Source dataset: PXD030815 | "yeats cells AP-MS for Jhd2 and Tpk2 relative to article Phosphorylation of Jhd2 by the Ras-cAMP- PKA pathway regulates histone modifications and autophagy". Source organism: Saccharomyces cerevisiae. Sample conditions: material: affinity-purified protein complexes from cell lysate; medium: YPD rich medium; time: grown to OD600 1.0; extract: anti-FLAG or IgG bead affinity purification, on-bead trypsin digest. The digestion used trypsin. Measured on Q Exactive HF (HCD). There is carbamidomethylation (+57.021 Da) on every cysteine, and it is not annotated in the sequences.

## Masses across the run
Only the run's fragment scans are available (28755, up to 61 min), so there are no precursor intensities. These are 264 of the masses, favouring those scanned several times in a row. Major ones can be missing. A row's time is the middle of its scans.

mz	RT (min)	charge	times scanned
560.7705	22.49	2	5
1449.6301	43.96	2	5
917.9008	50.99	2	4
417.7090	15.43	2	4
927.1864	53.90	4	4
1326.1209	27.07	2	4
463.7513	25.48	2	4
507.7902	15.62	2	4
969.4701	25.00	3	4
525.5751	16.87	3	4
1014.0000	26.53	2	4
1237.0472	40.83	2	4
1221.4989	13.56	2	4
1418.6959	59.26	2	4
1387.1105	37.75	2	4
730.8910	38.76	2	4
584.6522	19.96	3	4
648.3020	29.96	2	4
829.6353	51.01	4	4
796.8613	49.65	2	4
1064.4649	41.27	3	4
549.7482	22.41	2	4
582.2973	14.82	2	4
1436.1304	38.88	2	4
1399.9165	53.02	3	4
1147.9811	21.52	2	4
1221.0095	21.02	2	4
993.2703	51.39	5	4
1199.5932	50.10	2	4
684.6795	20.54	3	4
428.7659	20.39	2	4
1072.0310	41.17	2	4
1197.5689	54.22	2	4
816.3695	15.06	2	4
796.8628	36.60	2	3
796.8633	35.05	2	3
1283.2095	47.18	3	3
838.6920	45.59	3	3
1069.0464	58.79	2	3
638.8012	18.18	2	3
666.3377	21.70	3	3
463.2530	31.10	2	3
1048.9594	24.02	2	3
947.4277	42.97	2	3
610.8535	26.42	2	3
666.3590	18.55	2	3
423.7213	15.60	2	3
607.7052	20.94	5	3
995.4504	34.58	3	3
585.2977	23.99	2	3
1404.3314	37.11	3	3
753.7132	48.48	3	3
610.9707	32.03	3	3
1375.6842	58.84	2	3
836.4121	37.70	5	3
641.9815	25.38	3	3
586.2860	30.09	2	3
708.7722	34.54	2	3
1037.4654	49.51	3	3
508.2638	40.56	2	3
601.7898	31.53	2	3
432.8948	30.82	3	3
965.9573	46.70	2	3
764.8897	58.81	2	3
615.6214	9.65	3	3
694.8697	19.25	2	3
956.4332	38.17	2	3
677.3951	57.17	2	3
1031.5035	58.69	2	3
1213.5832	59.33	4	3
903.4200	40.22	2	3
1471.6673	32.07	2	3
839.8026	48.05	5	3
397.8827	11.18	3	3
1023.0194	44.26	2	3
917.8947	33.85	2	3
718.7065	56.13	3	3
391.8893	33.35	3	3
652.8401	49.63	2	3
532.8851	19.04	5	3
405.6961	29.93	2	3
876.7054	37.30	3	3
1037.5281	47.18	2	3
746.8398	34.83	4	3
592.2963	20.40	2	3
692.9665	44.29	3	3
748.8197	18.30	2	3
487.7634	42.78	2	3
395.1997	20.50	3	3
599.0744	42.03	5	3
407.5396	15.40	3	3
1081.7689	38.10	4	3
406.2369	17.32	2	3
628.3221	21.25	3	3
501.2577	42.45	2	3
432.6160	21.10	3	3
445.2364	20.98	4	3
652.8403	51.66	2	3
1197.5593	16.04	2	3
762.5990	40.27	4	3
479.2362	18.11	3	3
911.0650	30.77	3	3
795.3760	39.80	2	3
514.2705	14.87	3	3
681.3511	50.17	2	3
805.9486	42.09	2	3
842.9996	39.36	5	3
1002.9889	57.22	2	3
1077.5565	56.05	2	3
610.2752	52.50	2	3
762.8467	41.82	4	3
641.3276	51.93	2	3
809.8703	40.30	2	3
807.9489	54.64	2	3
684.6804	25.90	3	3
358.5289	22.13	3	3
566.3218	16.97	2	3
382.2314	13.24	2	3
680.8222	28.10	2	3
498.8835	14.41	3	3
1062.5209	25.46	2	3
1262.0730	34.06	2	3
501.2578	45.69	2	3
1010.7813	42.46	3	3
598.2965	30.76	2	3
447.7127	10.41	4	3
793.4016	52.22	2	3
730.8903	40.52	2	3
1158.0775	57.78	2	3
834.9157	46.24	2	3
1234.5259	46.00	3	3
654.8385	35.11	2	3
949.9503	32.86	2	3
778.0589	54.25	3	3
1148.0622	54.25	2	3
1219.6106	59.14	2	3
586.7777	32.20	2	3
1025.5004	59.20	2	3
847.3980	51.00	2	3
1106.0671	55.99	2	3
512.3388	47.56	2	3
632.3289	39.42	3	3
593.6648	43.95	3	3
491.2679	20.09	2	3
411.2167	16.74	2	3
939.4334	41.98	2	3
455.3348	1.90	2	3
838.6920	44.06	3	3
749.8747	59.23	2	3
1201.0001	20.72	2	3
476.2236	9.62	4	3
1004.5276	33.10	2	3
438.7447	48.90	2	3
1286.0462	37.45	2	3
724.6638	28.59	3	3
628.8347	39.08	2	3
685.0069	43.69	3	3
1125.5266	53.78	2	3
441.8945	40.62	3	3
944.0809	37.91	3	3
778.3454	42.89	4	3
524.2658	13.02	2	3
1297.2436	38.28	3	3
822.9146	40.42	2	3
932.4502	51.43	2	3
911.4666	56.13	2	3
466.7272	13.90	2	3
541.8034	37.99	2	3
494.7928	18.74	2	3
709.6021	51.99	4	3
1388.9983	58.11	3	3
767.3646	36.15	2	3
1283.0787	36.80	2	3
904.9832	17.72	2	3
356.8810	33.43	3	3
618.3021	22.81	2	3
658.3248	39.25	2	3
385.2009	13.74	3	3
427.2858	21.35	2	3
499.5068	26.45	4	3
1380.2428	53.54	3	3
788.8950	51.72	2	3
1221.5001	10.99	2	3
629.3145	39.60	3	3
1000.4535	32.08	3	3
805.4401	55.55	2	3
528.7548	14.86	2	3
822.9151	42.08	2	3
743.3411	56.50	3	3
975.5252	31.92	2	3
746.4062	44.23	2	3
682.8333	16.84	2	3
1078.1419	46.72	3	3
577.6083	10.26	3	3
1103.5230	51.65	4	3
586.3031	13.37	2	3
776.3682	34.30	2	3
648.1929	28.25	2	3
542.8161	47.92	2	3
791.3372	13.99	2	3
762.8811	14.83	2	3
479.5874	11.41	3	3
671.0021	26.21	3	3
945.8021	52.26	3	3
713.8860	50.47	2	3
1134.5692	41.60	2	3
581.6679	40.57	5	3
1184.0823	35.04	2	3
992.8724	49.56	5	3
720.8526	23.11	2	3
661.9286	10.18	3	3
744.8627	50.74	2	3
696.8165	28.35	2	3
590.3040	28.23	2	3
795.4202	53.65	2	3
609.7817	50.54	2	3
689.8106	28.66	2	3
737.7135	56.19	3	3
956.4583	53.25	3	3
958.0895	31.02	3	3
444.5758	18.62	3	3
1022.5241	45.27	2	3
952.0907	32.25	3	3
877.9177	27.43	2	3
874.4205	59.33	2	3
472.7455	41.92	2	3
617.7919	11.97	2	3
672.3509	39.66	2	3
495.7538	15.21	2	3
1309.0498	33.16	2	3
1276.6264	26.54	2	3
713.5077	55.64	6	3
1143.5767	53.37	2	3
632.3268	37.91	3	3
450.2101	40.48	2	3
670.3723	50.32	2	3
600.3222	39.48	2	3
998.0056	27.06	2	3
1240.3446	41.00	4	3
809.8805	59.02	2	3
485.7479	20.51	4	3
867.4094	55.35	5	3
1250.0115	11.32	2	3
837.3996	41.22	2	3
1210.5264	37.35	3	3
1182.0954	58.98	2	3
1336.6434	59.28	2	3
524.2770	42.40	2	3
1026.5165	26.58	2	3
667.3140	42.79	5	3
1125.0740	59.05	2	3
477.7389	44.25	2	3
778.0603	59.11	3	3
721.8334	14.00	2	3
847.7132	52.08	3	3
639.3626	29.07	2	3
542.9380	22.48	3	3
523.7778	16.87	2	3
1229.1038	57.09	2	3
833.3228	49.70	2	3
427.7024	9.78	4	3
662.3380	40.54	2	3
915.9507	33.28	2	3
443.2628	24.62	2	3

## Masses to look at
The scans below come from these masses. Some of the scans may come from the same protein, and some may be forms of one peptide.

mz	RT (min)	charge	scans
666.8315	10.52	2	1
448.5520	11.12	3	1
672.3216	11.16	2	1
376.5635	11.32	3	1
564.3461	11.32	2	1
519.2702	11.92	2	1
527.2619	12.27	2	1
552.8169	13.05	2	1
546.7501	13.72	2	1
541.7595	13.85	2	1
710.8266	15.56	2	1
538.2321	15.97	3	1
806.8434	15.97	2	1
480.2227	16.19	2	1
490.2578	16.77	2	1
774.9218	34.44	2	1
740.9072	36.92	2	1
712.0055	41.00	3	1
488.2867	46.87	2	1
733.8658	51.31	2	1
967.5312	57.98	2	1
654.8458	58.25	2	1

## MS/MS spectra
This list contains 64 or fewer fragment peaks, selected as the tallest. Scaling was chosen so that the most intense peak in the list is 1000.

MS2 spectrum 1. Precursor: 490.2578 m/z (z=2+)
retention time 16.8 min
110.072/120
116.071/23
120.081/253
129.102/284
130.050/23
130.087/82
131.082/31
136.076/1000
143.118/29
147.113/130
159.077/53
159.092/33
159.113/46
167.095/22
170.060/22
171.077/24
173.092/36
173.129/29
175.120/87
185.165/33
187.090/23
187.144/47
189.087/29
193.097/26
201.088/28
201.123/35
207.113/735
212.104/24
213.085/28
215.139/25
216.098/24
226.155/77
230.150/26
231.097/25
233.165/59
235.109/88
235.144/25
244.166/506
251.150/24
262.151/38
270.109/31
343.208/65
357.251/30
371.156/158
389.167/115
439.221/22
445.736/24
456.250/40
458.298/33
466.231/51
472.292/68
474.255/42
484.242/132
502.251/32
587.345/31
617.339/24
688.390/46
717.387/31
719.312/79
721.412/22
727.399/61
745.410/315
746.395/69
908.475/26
Matches:
1) AYGTETIPK (near certain, 99%)
From: Histidine biosynthesis trifunctional protein (HIS4, P00815)
Ion assignments: 129.102 y1-H2O, 130.087 y1-NH3, 131.082 int GT-CO, 136.076 imm(Y), 147.113 y1, 159.077 int GT, 187.144 int TI-CO, 207.113 a2, 213.085 int TE-H2O, 215.139 int TI, 226.155 y2-H2O, 231.097 int TE, 235.109 b2, 244.166 y2, 357.251 y3, 389.167 int GTET, 445.736 y8-H2O 2+, 458.298 y4, 587.345 y5, 688.390 y6, 727.399 y7-H2O, 745.410 y7, 908.475 y8

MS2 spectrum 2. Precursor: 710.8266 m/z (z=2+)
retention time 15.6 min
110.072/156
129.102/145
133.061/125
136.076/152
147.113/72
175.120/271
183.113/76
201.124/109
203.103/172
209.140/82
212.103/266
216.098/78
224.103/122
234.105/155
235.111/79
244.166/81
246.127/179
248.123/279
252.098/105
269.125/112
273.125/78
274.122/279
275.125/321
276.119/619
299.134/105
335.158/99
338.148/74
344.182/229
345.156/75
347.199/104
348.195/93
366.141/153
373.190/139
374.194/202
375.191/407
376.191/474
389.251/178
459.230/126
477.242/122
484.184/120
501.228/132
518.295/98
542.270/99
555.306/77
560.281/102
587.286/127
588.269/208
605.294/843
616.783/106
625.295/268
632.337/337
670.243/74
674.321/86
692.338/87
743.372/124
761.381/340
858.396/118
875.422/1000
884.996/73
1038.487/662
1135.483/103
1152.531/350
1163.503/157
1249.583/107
Matches:
1) NGPNYNENETIR (near certain, 99%)
From: Acetyl-CoA carboxylase (ACC1, Q00955)
Ion assignments: 136.076 imm(Y), 175.120 y1, 252.098 b3-NH3, 269.125 b3, 344.182 int ETI, 366.141 b4-NH3, 389.251 y3, 518.295 y4, 616.783 y10-NH3 2+, 625.295 y10 2+, 632.337 y5, 743.372 y6-H2O, 761.381 y6, 858.396 y7-NH3, 875.422 y7, 1038.487 y8, 1152.531 y9, 1249.583 y10

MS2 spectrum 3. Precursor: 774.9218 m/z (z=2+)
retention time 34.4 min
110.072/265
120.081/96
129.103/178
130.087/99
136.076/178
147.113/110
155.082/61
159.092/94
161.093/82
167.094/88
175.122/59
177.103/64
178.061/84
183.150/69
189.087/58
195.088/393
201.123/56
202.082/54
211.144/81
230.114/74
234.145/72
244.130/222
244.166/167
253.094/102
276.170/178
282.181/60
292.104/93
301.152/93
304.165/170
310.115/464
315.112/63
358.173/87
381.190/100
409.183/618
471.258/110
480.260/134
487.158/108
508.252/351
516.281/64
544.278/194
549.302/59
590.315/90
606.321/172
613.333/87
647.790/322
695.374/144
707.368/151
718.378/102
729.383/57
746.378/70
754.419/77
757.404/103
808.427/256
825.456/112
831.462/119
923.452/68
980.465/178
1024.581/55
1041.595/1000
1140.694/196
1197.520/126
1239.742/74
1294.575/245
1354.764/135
Matches:
1) GHDVVPLLQNEISK (near certain, 99%)
From: Hexokinase-1 (HXK1, P04806)
Ion assignments: 110.072 imm(H), 129.103 y1-H2O, 130.087 y1-NH3, 147.113 y1, 167.094 a2, 183.150 int PL-CO, 195.088 b2, 201.123 int IS, 211.144 int PL, 234.145 y2, 253.094 int HD, 292.104 b3-H2O, 310.115 b3, 381.190 a4, 409.183 b4, 480.260 a5, 508.252 b5, 590.315 y5, 695.374 int PLLQNE, 1041.595 y9, 1239.742 y11, 1354.764 y12

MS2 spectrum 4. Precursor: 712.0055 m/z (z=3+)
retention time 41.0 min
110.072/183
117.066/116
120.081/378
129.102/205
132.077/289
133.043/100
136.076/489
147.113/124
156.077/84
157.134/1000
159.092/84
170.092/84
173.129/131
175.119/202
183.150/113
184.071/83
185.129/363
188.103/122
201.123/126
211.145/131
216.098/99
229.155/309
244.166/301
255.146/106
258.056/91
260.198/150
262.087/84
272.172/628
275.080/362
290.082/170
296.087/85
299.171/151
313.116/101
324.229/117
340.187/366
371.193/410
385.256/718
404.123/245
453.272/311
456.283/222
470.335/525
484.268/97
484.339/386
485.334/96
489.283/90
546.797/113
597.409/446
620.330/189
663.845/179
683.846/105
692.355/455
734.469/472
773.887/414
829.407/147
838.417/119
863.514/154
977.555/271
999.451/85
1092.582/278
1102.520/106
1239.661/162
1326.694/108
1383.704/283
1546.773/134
Matches:
1) AINCEYGSFDNEHLVLPR (near certain, 99%)
From: Hexokinase-1 (HXK1, P04806)
Ion assignments: 110.072 imm(H), 120.081 imm(F), 133.043 imm(C(cam)), 136.076 imm(Y), 157.134 a2, 175.119 y1, 183.150 int LP-CO, 185.129 b2, 211.145 int LP, 255.146 y2-NH3, 262.087 int CE-CO, 272.172 y2, 275.080 int NC, 290.082 int CE, 299.171 b3, 385.256 y3, 404.123 int NCE, 489.283 y8 2+, 546.797 y9 2+, 597.409 y5, 620.330 y10 2+, 663.845 y11 2+, 683.846 y12-NH3 2+, 692.355 y12 2+, 734.469 y6, 773.887 y13 2+, 829.407 y14-H2O 2+, 838.417 y14 2+, 863.514 y7, 977.555 y8, 1092.582 y9, 1239.661 y10, 1326.694 y11, 1383.704 y12, 1546.773 y13

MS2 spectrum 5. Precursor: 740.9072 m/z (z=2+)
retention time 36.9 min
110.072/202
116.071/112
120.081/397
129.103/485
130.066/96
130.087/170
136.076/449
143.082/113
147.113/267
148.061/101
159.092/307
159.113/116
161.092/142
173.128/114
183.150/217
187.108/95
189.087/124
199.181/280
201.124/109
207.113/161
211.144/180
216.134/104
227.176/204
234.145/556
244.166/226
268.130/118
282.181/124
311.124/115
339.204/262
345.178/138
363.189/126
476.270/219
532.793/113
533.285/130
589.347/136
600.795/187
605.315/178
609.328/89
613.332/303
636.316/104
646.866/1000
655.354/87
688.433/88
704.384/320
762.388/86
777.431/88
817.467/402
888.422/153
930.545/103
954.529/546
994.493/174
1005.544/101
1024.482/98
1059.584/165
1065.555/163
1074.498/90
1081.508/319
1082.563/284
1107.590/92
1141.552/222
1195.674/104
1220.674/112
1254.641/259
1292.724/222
Matches:
1) STPLQHIVELESK (near certain, 99%)
From: Acetyl-CoA carboxylase (ACC1, Q00955)
Ion assignments: 110.072 imm(H), 129.103 y1-H2O, 130.087 y1-NH3, 147.113 y1, 161.092 a2, 183.150 int PL-CO, 189.087 b2, 211.144 int PL, 216.134 y2-H2O, 234.145 y2, 268.130 b3-H2O, 339.204 int PLQ, 345.178 y3-H2O, 363.189 y3, 476.270 y4, 532.793 y9-H2O 2+, 533.285 y9-NH3 2+, 589.347 int PLQHI, 605.315 y5, 646.866 y11 2+, 704.384 y6, 777.431 b7, 817.467 y7, 954.529 y8, 1005.544 b9, 1065.555 y9-NH3, 1195.674 y10, 1292.724 y11

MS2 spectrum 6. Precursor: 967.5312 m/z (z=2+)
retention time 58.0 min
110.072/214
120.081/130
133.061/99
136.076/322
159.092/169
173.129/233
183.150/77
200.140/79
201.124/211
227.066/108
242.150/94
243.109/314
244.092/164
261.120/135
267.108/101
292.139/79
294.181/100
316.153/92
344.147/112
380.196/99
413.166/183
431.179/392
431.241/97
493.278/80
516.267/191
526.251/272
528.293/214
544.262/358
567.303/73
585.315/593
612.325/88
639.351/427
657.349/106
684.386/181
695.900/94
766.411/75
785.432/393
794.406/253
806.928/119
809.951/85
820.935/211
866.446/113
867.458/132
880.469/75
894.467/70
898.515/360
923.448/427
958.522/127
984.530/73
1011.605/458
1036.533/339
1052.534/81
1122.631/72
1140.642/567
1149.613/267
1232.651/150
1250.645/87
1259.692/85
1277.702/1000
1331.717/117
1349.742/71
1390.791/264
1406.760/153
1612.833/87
Matches:
1) SIDDLIHEIITVGPHFK (very likely, 90%)
From: Large ribosomal subunit protein uL30A (RPL7A, P05737) (or a close relative)
Ion assignments: 110.072 imm(H), 120.081 imm(F), 173.129 a2, 201.124 b2, 267.108 int HE, 292.139 int GPH, 294.181 y2, 316.153 b3, 344.147 int IDD, 380.196 int IHE, 413.166 b4-H2O, 431.179 b4, 431.241 y3, 493.278 int LIHE, 516.267 a5, 526.251 b5-H2O, 528.293 y4, 544.262 b5, 585.315 y5, 639.351 y11 2+, 657.349 b6, 684.386 y6, 695.900 y12 2+, 766.411 a7, 785.432 y7, 794.406 b7, 809.951 y14 2+, 820.935 b15 2+, 867.458 y15 2+, 894.467 b16 2+, 898.515 y8, 923.448 b8, 958.522 parent-H2O 2+, 1011.605 y9, 1036.533 b9, 1122.631 y10-H2O, 1140.642 y10, 1149.613 b10, 1232.651 b11-H2O, 1250.645 b11, 1259.692 y11-H2O, 1277.702 y11, 1331.717 b12-H2O, 1349.742 b12, 1390.791 y12, 1406.760 b13

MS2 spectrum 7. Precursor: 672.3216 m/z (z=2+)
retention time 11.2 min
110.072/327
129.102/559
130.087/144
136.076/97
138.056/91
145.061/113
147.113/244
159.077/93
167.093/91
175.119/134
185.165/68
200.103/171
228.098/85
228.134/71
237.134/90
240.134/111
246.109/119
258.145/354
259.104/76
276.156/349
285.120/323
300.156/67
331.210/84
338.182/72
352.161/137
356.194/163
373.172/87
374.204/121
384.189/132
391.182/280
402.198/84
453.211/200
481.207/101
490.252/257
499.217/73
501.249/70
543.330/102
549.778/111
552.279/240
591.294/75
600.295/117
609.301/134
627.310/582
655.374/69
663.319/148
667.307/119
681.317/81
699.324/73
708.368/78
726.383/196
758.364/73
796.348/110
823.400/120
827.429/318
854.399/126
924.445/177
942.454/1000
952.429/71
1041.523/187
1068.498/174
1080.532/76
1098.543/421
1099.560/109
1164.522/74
Matches:
1) SGTGVDTVHVDEK (very likely, 90%)
From: Acetyl-CoA carboxylase (ACC1, Q00955)
Ion assignments: 110.072 imm(H), 129.102 y1-H2O, 130.087 y1-NH3, 145.061 b2, 147.113 y1, 159.077 int GT, 228.098 b3-H2O, 237.134 int VH, 246.109 b3, 258.145 y2-H2O, 276.156 y2, 285.120 b4-H2O, 338.182 int TVH, 352.161 int HVD, 373.172 y3-H2O, 374.204 a5, 384.189 b5-H2O, 391.182 y3, 402.198 b5, 453.211 int DTVH, 481.207 int HVDE, 490.252 y4, 499.217 b6-H2O, 549.778 y10 2+, 591.294 y11-H2O 2+, 600.295 y11 2+, 609.301 y5-H2O, 627.310 y5, 663.319 parent-H2O 2+, 708.368 y6-H2O, 726.383 y6, 827.429 y7, 854.399 b9, 924.445 y8-H2O, 942.454 y8, 1041.523 y9, 1068.498 b11, 1080.532 y10-H2O, 1098.543 y10

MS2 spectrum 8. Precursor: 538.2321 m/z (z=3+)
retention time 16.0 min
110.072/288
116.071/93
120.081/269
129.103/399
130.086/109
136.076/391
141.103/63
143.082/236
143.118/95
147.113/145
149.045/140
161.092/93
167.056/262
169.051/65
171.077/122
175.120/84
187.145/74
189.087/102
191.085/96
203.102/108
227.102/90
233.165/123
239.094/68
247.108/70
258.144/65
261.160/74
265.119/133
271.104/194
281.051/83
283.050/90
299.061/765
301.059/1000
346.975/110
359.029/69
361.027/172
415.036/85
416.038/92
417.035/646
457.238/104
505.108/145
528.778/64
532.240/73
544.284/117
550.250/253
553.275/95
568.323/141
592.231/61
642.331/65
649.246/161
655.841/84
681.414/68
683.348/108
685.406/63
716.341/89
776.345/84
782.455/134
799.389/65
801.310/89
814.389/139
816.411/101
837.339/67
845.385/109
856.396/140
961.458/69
Matches:
1) KEYEPESTGSSFHD (very likely, 85%)
From: Actin-binding protein (ABP1, P15891)
Ion assignments: 110.072 imm(H), 120.081 imm(F), 136.076 imm(Y), 258.144 b2, 271.104 y2, 532.240 b4-H2O, 550.250 b4, 592.231 y5, 776.345 b6, 837.339 y8

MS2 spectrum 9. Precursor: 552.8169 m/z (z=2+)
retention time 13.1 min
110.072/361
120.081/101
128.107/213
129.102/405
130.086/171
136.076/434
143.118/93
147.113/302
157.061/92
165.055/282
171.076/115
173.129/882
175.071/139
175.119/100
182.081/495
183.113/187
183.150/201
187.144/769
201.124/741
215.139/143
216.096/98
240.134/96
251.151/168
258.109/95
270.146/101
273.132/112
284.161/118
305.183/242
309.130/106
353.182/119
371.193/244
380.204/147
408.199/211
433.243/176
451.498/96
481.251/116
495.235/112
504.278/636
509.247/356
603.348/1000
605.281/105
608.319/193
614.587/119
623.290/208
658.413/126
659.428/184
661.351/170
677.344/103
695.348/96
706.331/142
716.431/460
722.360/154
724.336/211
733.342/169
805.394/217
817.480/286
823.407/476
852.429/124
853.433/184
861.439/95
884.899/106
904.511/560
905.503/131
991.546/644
Matches:
1) ISSTIVAQSAK (near certain, 99%)
From: Acetyl-CoA carboxylase (ACC1, Q00955) (or a close relative)
Ion assignments: 129.102 y1-H2O, 130.086 y1-NH3, 147.113 y1, 157.061 int SS-H2O, 173.129 a2, 175.071 int SS, 183.113 b2-H2O, 187.144 int TI-CO, 201.124 b2, 215.139 int TI, 270.146 b3-H2O, 305.183 y3, 371.193 b4-H2O, 433.243 y4, 504.278 y5, 603.348 y6, 716.431 y7, 817.480 y8, 904.511 y9, 991.546 y10

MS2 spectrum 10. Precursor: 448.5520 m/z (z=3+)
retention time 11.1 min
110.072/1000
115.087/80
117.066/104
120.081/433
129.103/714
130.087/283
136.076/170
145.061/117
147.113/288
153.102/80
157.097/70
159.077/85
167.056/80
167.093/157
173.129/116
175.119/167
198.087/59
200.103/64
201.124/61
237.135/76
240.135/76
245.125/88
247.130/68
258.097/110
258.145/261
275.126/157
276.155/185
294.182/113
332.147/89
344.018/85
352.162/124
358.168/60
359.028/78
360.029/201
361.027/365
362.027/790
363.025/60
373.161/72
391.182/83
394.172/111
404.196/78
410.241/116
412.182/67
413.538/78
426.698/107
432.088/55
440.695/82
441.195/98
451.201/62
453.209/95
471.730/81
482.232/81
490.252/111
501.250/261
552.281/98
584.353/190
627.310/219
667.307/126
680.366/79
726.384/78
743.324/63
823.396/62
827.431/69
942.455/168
Same neutral mass as scan 7, in a different charge state and at about the same time. The peaks in common include that scan's y1, y2, y3, y4, y5, y6, y7 and y8.
Matches:
1) SGTGVDTVHVDEK (near certain, 99%)
From: Acetyl-CoA carboxylase (ACC1, Q00955)
Ion assignments: 110.072 imm(H), 117.066 a2, 129.103 y1-H2O, 130.087 y1-NH3, 145.061 b2, 147.113 y1, 258.145 y2-H2O, 276.155 y2, 352.162 int HVD, 391.182 y3, 453.209 int DTVH, 471.730 y8 2+, 490.252 y4, 627.310 y5, 726.384 y6, 827.431 y7, 942.455 y8

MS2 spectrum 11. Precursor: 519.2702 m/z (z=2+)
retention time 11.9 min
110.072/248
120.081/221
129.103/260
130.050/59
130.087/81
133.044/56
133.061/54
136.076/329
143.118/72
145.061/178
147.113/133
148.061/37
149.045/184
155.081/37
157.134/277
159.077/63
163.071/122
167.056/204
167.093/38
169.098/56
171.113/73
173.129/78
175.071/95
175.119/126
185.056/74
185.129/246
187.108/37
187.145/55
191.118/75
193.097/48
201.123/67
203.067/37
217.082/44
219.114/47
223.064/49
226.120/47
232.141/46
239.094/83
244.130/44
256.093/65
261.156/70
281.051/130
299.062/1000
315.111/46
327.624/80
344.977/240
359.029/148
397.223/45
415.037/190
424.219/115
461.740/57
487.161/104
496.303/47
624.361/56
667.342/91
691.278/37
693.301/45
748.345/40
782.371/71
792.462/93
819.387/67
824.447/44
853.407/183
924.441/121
Matches:
1) IAADGSVYNK (very likely, 90%)
From: Hexokinase-1 (HXK1, P04806)
Ion assignments: 129.103 y1-H2O, 130.087 y1-NH3, 136.076 imm(Y), 147.113 y1, 157.134 a2, 185.129 b2, 244.130 y2-NH3, 261.156 y2, 424.219 y3, 667.342 y6, 782.371 y7, 853.407 y8, 924.441 y9

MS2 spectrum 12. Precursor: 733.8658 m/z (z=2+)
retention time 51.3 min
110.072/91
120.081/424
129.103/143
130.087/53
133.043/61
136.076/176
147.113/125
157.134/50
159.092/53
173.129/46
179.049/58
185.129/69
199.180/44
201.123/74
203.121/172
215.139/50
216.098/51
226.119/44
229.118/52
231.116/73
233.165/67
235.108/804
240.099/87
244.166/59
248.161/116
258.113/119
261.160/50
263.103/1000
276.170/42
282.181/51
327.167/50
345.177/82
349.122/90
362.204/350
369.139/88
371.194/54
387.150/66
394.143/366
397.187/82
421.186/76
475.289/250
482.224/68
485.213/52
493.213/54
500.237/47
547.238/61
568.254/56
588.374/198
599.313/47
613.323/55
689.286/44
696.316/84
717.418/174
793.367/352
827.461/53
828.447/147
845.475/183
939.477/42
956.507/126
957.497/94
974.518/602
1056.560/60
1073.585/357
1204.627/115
Matches:
1) DFMVEQELLNTK (near certain, 99%)
From: Hexokinase-1 (HXK1, P04806)
Ion assignments: 120.081 imm(F), 129.103 y1-H2O, 130.087 y1-NH3, 147.113 y1, 201.123 int VE-CO, 203.121 int MV-CO, 216.098 int NT, 229.118 int VE, 231.116 int MV, 235.108 a2, 248.161 y2, 263.103 b2, 345.177 y3-NH3, 362.204 y3, 369.139 int EQE-H2O, 371.194 int QEL, 387.150 int EQE, 394.143 b3, 475.289 y4, 493.213 b4, 500.237 int EQEL, 588.374 y5, 717.418 y6, 827.461 y7-H2O, 828.447 y7-NH3, 845.475 y7, 956.507 y8-H2O, 957.497 y8-NH3, 974.518 y8, 1056.560 y9-NH3, 1073.585 y9, 1204.627 y10

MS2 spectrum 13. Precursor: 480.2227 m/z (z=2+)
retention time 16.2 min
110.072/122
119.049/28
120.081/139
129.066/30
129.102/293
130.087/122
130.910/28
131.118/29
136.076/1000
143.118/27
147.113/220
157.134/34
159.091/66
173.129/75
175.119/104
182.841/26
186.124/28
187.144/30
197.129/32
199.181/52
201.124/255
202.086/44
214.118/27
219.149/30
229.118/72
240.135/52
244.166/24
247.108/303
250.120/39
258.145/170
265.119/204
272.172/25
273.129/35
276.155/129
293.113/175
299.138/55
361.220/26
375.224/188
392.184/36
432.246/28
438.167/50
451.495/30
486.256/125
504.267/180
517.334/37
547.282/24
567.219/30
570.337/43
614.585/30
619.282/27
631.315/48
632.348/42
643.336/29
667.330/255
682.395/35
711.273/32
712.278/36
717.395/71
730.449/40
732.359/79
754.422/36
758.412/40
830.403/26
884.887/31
Matches:
1) EYYEVEK (near certain, 99%)
From: Acetyl-CoA carboxylase (ACC1, Q00955)
Ion assignments: 129.102 y1-H2O, 130.087 y1-NH3, 136.076 imm(Y), 147.113 y1, 201.124 int EV-CO, 229.118 int EV, 258.145 y2-H2O, 265.119 a2, 276.155 y2, 293.113 b2, 375.224 y3, 392.184 int YEV, 438.167 b3-H2O, 486.256 y4-H2O, 504.267 y4, 667.330 y5

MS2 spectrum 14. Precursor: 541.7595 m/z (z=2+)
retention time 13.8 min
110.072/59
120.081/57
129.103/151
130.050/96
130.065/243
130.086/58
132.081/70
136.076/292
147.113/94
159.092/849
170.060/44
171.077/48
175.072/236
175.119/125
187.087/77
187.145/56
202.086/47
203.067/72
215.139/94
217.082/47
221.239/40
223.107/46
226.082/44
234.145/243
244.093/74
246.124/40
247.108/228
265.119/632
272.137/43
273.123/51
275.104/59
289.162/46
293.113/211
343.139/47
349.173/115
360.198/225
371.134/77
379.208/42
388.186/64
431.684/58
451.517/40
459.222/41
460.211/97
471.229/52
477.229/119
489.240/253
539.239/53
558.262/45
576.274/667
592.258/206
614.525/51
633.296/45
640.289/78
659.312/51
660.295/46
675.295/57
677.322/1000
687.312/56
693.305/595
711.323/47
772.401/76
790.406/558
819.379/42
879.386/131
Matches:
1) EYLTSEANR (near certain, 99%)
From: Acetyl-CoA carboxylase (ACC1, Q00955)
Ion assignments: 136.076 imm(Y), 175.119 y1, 187.145 int LT-CO, 215.139 int LT, 217.082 int SE, 265.119 a2, 272.137 y2-NH3, 275.104 b2-H2O, 289.162 y2, 293.113 b2, 360.198 y3, 388.186 b3-H2O, 471.229 y4-H2O, 489.240 y4, 558.262 y5-H2O, 576.274 y5, 659.312 y6-H2O, 660.295 y6-NH3, 677.322 y6, 772.401 y7-H2O, 790.406 y7

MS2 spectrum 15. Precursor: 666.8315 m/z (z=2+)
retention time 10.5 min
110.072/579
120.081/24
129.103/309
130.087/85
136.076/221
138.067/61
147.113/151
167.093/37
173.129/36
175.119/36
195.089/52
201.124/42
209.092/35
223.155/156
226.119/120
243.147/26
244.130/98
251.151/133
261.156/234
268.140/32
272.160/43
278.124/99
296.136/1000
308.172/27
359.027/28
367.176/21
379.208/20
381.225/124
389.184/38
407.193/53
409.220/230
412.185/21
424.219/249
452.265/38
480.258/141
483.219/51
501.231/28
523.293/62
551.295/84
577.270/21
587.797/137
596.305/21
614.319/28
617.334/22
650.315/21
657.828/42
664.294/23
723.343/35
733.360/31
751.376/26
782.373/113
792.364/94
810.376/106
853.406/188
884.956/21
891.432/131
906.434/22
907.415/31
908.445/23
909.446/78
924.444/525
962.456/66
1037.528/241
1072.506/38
Against scan 11, this peptide measures about 295.12 Da heavier. The peaks in common include scan 11's y1, y2, y3, y7, y8 and y9. Moved by the same mass: scan 11's b2 to 480.258 (b5 here).
Matches:
1) TGHIAADGSVYNK (near certain, 99%)
From: Hexokinase-1 (HXK1, P04806)
Ion assignments: 110.072 imm(H), 129.103 y1-H2O, 130.087 y1-NH3, 136.076 imm(Y), 147.113 y1, 167.093 int GH-CO, 195.089 int GH, 223.155 int HI-CO, 243.147 y2-H2O, 244.130 y2-NH3, 251.151 int HI, 261.156 y2, 268.140 a3, 278.124 b3-H2O, 296.136 b3, 308.172 int GHI, 379.208 int GHIA, 381.225 a4, 407.193 y3-NH3, 409.220 b4, 424.219 y3, 452.265 a5, 480.258 b5, 523.293 y4, 551.295 b6, 587.797 y11 2+, 650.315 y6-NH3, 657.828 parent-H2O 2+, 723.343 b8, 782.373 y7, 792.364 b9-H2O, 810.376 b9, 853.406 y8, 891.432 b10-H2O, 906.434 y9-H2O, 907.415 y9-NH3, 909.446 b10, 924.444 y9, 1037.528 y10, 1072.506 b11

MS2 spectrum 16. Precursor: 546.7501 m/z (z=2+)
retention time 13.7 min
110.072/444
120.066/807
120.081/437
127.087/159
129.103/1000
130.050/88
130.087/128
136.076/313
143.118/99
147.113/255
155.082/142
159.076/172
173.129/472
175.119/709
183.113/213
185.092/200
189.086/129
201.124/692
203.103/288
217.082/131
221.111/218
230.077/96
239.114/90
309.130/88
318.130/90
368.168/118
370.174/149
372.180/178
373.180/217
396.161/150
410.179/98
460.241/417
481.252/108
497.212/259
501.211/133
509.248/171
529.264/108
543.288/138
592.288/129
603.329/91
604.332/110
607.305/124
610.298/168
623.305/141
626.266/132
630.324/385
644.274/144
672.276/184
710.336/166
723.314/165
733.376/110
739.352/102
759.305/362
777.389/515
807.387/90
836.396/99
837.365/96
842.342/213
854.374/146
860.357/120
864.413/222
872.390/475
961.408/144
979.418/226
Matches:
1) LSGNHTFDTT (near certain, 99%)
From: Hexokinase-1 (HXK1, P04806)
Ion assignments: 110.072 imm(H), 120.066 y1, 120.081 imm(F), 173.129 a2, 183.113 b2-H2O, 201.124 b2, 203.103 y2-H2O, 221.111 y2, 309.130 int GNH, 318.130 y3-H2O, 370.174 b7-H2O 2+, 396.161 int SGNH, 410.179 int GNHT, 481.252 a5, 501.211 int HTFD, 509.248 b5, 592.288 b6-H2O, 610.298 b6, 739.352 b7-H2O, 854.374 b8-H2O, 872.390 b8, 961.408 y9-H2O, 979.418 y9

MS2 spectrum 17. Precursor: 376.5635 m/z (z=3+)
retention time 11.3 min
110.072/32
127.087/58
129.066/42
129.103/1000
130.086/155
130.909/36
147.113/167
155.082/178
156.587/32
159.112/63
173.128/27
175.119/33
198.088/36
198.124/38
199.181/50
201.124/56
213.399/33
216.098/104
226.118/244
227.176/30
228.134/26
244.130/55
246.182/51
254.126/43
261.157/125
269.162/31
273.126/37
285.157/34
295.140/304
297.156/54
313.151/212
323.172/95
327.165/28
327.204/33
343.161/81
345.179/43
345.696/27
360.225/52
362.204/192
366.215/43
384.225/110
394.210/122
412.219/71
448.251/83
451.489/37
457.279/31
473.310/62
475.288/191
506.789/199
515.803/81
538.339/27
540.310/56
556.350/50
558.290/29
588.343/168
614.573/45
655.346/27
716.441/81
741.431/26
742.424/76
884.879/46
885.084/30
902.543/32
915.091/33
Matches:
1) QVAQLLLTNK (near certain, 99%)
From: Vacuolar protein sorting-associated protein IST1 (IST1, P53843)
Ion assignments: 129.103 y1-H2O, 130.086 y1-NH3, 147.113 y1, 228.134 b2, 244.130 y2-NH3, 261.157 y2, 345.179 y3-NH3, 362.204 y3, 457.279 y4-H2O, 475.288 y4, 540.310 b5

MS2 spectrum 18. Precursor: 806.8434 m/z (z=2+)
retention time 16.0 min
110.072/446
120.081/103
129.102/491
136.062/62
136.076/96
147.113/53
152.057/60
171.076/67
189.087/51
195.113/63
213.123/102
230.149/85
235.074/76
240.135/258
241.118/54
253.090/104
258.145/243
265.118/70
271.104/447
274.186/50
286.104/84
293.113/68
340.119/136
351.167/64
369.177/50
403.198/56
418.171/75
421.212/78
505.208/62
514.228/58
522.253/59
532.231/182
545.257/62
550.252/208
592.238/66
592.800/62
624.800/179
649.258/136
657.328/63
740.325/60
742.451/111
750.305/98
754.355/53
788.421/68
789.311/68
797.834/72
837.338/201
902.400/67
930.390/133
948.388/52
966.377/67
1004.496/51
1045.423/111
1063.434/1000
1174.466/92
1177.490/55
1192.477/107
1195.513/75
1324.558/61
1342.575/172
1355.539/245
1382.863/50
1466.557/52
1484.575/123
Same neutral mass as scan 8, in a different charge state and at about the same time. The peaks in common include that scan's b2, b4, y2, y5 and y8.
Matches:
1) KEYEPESTGSSFHD (near certain, 99%)
From: Actin-binding protein (ABP1, P15891)
Ion assignments: 110.072 imm(H), 120.081 imm(F), 136.076 imm(Y), 171.076 int ST-H2O, 189.087 int ST, 230.149 a2, 240.135 b2-H2O, 241.118 b2-NH3, 258.145 b2, 265.118 int EY-CO, 271.104 y2, 293.113 int EY, 403.198 b3-H2O, 418.171 y3, 421.212 b3, 505.208 y4, 522.253 a4, 550.252 b4, 592.238 y5, 649.258 y6, 740.325 b13 2+, 750.305 y7, 797.834 parent-H2O 2+, 837.338 y8, 966.377 y9, 1045.423 y10-H2O, 1063.434 y10, 1174.466 y11-H2O, 1192.477 y11, 1195.513 b11, 1342.575 b12, 1355.539 y12, 1484.575 y13

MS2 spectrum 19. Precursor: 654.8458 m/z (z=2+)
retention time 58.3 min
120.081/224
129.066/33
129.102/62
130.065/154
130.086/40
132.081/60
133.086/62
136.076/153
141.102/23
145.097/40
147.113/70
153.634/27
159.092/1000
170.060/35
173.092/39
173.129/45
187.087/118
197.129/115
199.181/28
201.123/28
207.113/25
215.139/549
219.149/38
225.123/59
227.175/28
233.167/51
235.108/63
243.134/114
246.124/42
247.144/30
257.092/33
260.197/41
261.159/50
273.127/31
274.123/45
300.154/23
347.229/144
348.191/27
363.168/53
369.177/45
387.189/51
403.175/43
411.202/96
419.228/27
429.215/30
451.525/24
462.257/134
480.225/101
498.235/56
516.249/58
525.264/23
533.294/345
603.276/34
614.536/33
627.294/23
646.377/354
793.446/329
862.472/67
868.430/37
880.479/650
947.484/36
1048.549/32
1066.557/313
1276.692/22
Matches:
1) ELWSFIADSLK (near certain, 99%)
From: Hexokinase-1 (HXK1, P04806)
Ion assignments: 120.081 imm(F), 129.102 y1-H2O, 130.086 y1-NH3, 147.113 y1, 159.092 imm(W), 173.129 int SL-CO, 201.123 int SL, 207.113 int SF-CO, 215.139 a2, 225.123 b2-H2O, 233.167 int FI-CO, 235.108 int SF, 243.134 b2, 260.197 y2, 261.159 int FI, 300.154 int IAD, 347.229 y3, 348.191 int SFI, 387.189 int IADS, 411.202 b3-H2O, 419.228 int SFIA, 429.215 b3, 462.257 y4, 498.235 b4-H2O, 516.249 b4, 525.264 y9-NH3 2+, 533.294 y5, 646.377 y6, 793.446 y7, 862.472 y8-H2O, 880.479 y8, 1048.549 y9-H2O, 1066.557 y9

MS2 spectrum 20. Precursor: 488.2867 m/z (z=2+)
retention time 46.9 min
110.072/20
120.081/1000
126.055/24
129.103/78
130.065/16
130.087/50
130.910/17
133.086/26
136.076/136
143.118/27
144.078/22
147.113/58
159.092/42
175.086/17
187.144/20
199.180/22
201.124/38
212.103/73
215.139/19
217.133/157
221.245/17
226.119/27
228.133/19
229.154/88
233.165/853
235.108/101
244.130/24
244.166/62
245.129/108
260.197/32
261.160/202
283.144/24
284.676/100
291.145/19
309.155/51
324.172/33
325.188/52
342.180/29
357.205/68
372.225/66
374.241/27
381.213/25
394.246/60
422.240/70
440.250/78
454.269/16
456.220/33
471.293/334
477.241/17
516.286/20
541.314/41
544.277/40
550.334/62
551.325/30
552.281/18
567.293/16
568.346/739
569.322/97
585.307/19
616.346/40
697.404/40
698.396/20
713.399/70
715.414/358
Matches:
1) FIFPPNIK (near certain, 99%)
Ion assignments: 120.081 imm(F), 129.103 y1-H2O, 130.087 y1-NH3, 147.113 y1, 212.103 int PN, 217.133 int FP-CO, 228.133 int NI, 233.165 a2, 245.129 int FP, 260.197 y2, 261.160 b2, 284.676 y5 2+, 309.155 int PPN, 325.188 int PNI, 342.180 int FPP, 374.241 y3, 422.240 int PPNI, 454.269 y4-NH3, 471.293 y4, 551.325 y5-NH3, 568.346 y5, 715.414 y6

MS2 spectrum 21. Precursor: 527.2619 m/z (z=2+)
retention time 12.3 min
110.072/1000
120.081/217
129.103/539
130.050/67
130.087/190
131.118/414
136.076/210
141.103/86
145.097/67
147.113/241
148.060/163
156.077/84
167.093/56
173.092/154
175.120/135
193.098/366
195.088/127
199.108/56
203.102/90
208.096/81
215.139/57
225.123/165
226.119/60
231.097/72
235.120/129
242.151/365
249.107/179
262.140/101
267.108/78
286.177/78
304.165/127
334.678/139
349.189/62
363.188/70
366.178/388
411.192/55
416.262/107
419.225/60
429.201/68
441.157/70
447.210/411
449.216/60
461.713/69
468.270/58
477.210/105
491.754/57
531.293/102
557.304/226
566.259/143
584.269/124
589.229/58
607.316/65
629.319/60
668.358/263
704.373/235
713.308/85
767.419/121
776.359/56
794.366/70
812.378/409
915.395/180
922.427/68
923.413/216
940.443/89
Matches:
1) LQVEHPTTE (near certain, 99%)
From: Acetyl-CoA carboxylase (ACC1, Q00955) (or a close relative)
Ion assignments: 110.072 imm(H), 130.050 y1-H2O, 148.060 y1, 199.108 int PT, 203.102 int TT, 225.123 b2-NH3, 231.097 y2-H2O, 235.120 int HP, 242.151 b2, 249.107 y2, 267.108 int EH, 304.165 b5 2+, 366.178 int VEH, 429.201 y4-H2O, 447.210 y4, 461.713 y8-H2O 2+, 566.259 y5-H2O, 584.269 y5, 607.316 b5, 704.373 b6, 713.308 y6, 794.366 y7-H2O, 812.378 y7, 922.427 y8-H2O, 923.413 y8-NH3, 940.443 y8

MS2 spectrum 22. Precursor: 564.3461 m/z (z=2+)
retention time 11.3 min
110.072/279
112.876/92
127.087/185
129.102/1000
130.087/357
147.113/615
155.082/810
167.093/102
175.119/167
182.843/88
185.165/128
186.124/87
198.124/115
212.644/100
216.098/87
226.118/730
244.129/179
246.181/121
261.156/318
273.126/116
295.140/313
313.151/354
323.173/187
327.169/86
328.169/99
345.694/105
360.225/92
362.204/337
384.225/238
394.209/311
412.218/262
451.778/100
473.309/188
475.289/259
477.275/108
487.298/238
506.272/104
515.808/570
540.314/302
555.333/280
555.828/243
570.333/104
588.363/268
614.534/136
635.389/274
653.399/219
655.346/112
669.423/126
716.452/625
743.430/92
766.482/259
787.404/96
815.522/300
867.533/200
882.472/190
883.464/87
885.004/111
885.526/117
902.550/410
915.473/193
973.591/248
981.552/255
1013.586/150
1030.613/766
Same neutral mass as scan 17, in a different charge state and at about the same time. The peaks in common include that scan's b5, y1, y2, y3 and y4.
Matches:
1) QVAQLLLTNK (very likely, 90%)
From: Vacuolar protein sorting-associated protein IST1 (IST1, P53843)
Ion assignments: 129.102 y1-H2O, 130.087 y1-NH3, 147.113 y1, 244.129 y2-NH3, 261.156 y2, 362.204 y3, 475.289 y4, 540.314 b5, 555.333 parent-H2O 2+, 555.828 parent-NH3 2+, 635.389 b6-H2O, 653.399 b6, 766.482 b7, 867.533 b8

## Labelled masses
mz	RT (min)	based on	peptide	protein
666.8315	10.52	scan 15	TGHIAADGSVYNK	HXK1
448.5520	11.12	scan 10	SGTGVDTVHVDEK	ACC1
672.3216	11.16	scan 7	SGTGVDTVHVDEK	ACC1
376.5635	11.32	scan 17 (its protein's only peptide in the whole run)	QVAQLLLTNK	IST1 (rests on one peptide)
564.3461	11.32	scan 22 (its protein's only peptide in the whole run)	QVAQLLLTNK	IST1 (rests on one peptide)
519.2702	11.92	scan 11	IAADGSVYNK	HXK1
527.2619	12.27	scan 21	LQVEHPTTE	ACC1 (or a close relative)
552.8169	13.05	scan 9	ISSTIVAQSAK	ACC1 (or a close relative)
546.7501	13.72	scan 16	LSGNHTFDTT	HXK1
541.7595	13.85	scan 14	EYLTSEANR	ACC1
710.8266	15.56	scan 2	NGPNYNENETIR	ACC1
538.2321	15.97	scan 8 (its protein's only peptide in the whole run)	KEYEPESTGSSFHD	ABP1 (rests on one peptide)
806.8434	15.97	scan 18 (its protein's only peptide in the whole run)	KEYEPESTGSSFHD	ABP1 (rests on one peptide)
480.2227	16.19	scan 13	EYYEVEK	ACC1
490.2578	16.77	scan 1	AYGTETIPK	HIS4
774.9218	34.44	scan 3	GHDVVPLLQNEISK	HXK1
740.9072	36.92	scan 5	STPLQHIVELESK	ACC1
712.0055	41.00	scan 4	AINCEYGSFDNEHLVLPR	HXK1
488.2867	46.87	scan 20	FIFPPNIK	-
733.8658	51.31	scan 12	DFMVEQELLNTK	HXK1
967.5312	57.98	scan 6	SIDDLIHEIITVGPHFK	RPL7A (or a close relative)
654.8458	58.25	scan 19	ELWSFIADSLK	HXK1

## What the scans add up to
- Scans 2, 5, 7, 9, 10, 13, 14 and 21: 7 peptides of Acetyl-CoA carboxylase (ACC1, Q00955). These scans cover residues 187-197, 204-216, 384-392, 932-938, 1004-1016, 1279-1290 and 1355-1363 of its 2233 residues. 2 of the peptides could also come from a close relative.
- Scans 3, 4, 11, 12, 15, 16 and 19: 7 peptides of Hexokinase-1 (HXK1, P04806). These scans cover residues 99-108, 126-148, 185-198, 265-282 and 411-423 of its 485 residues.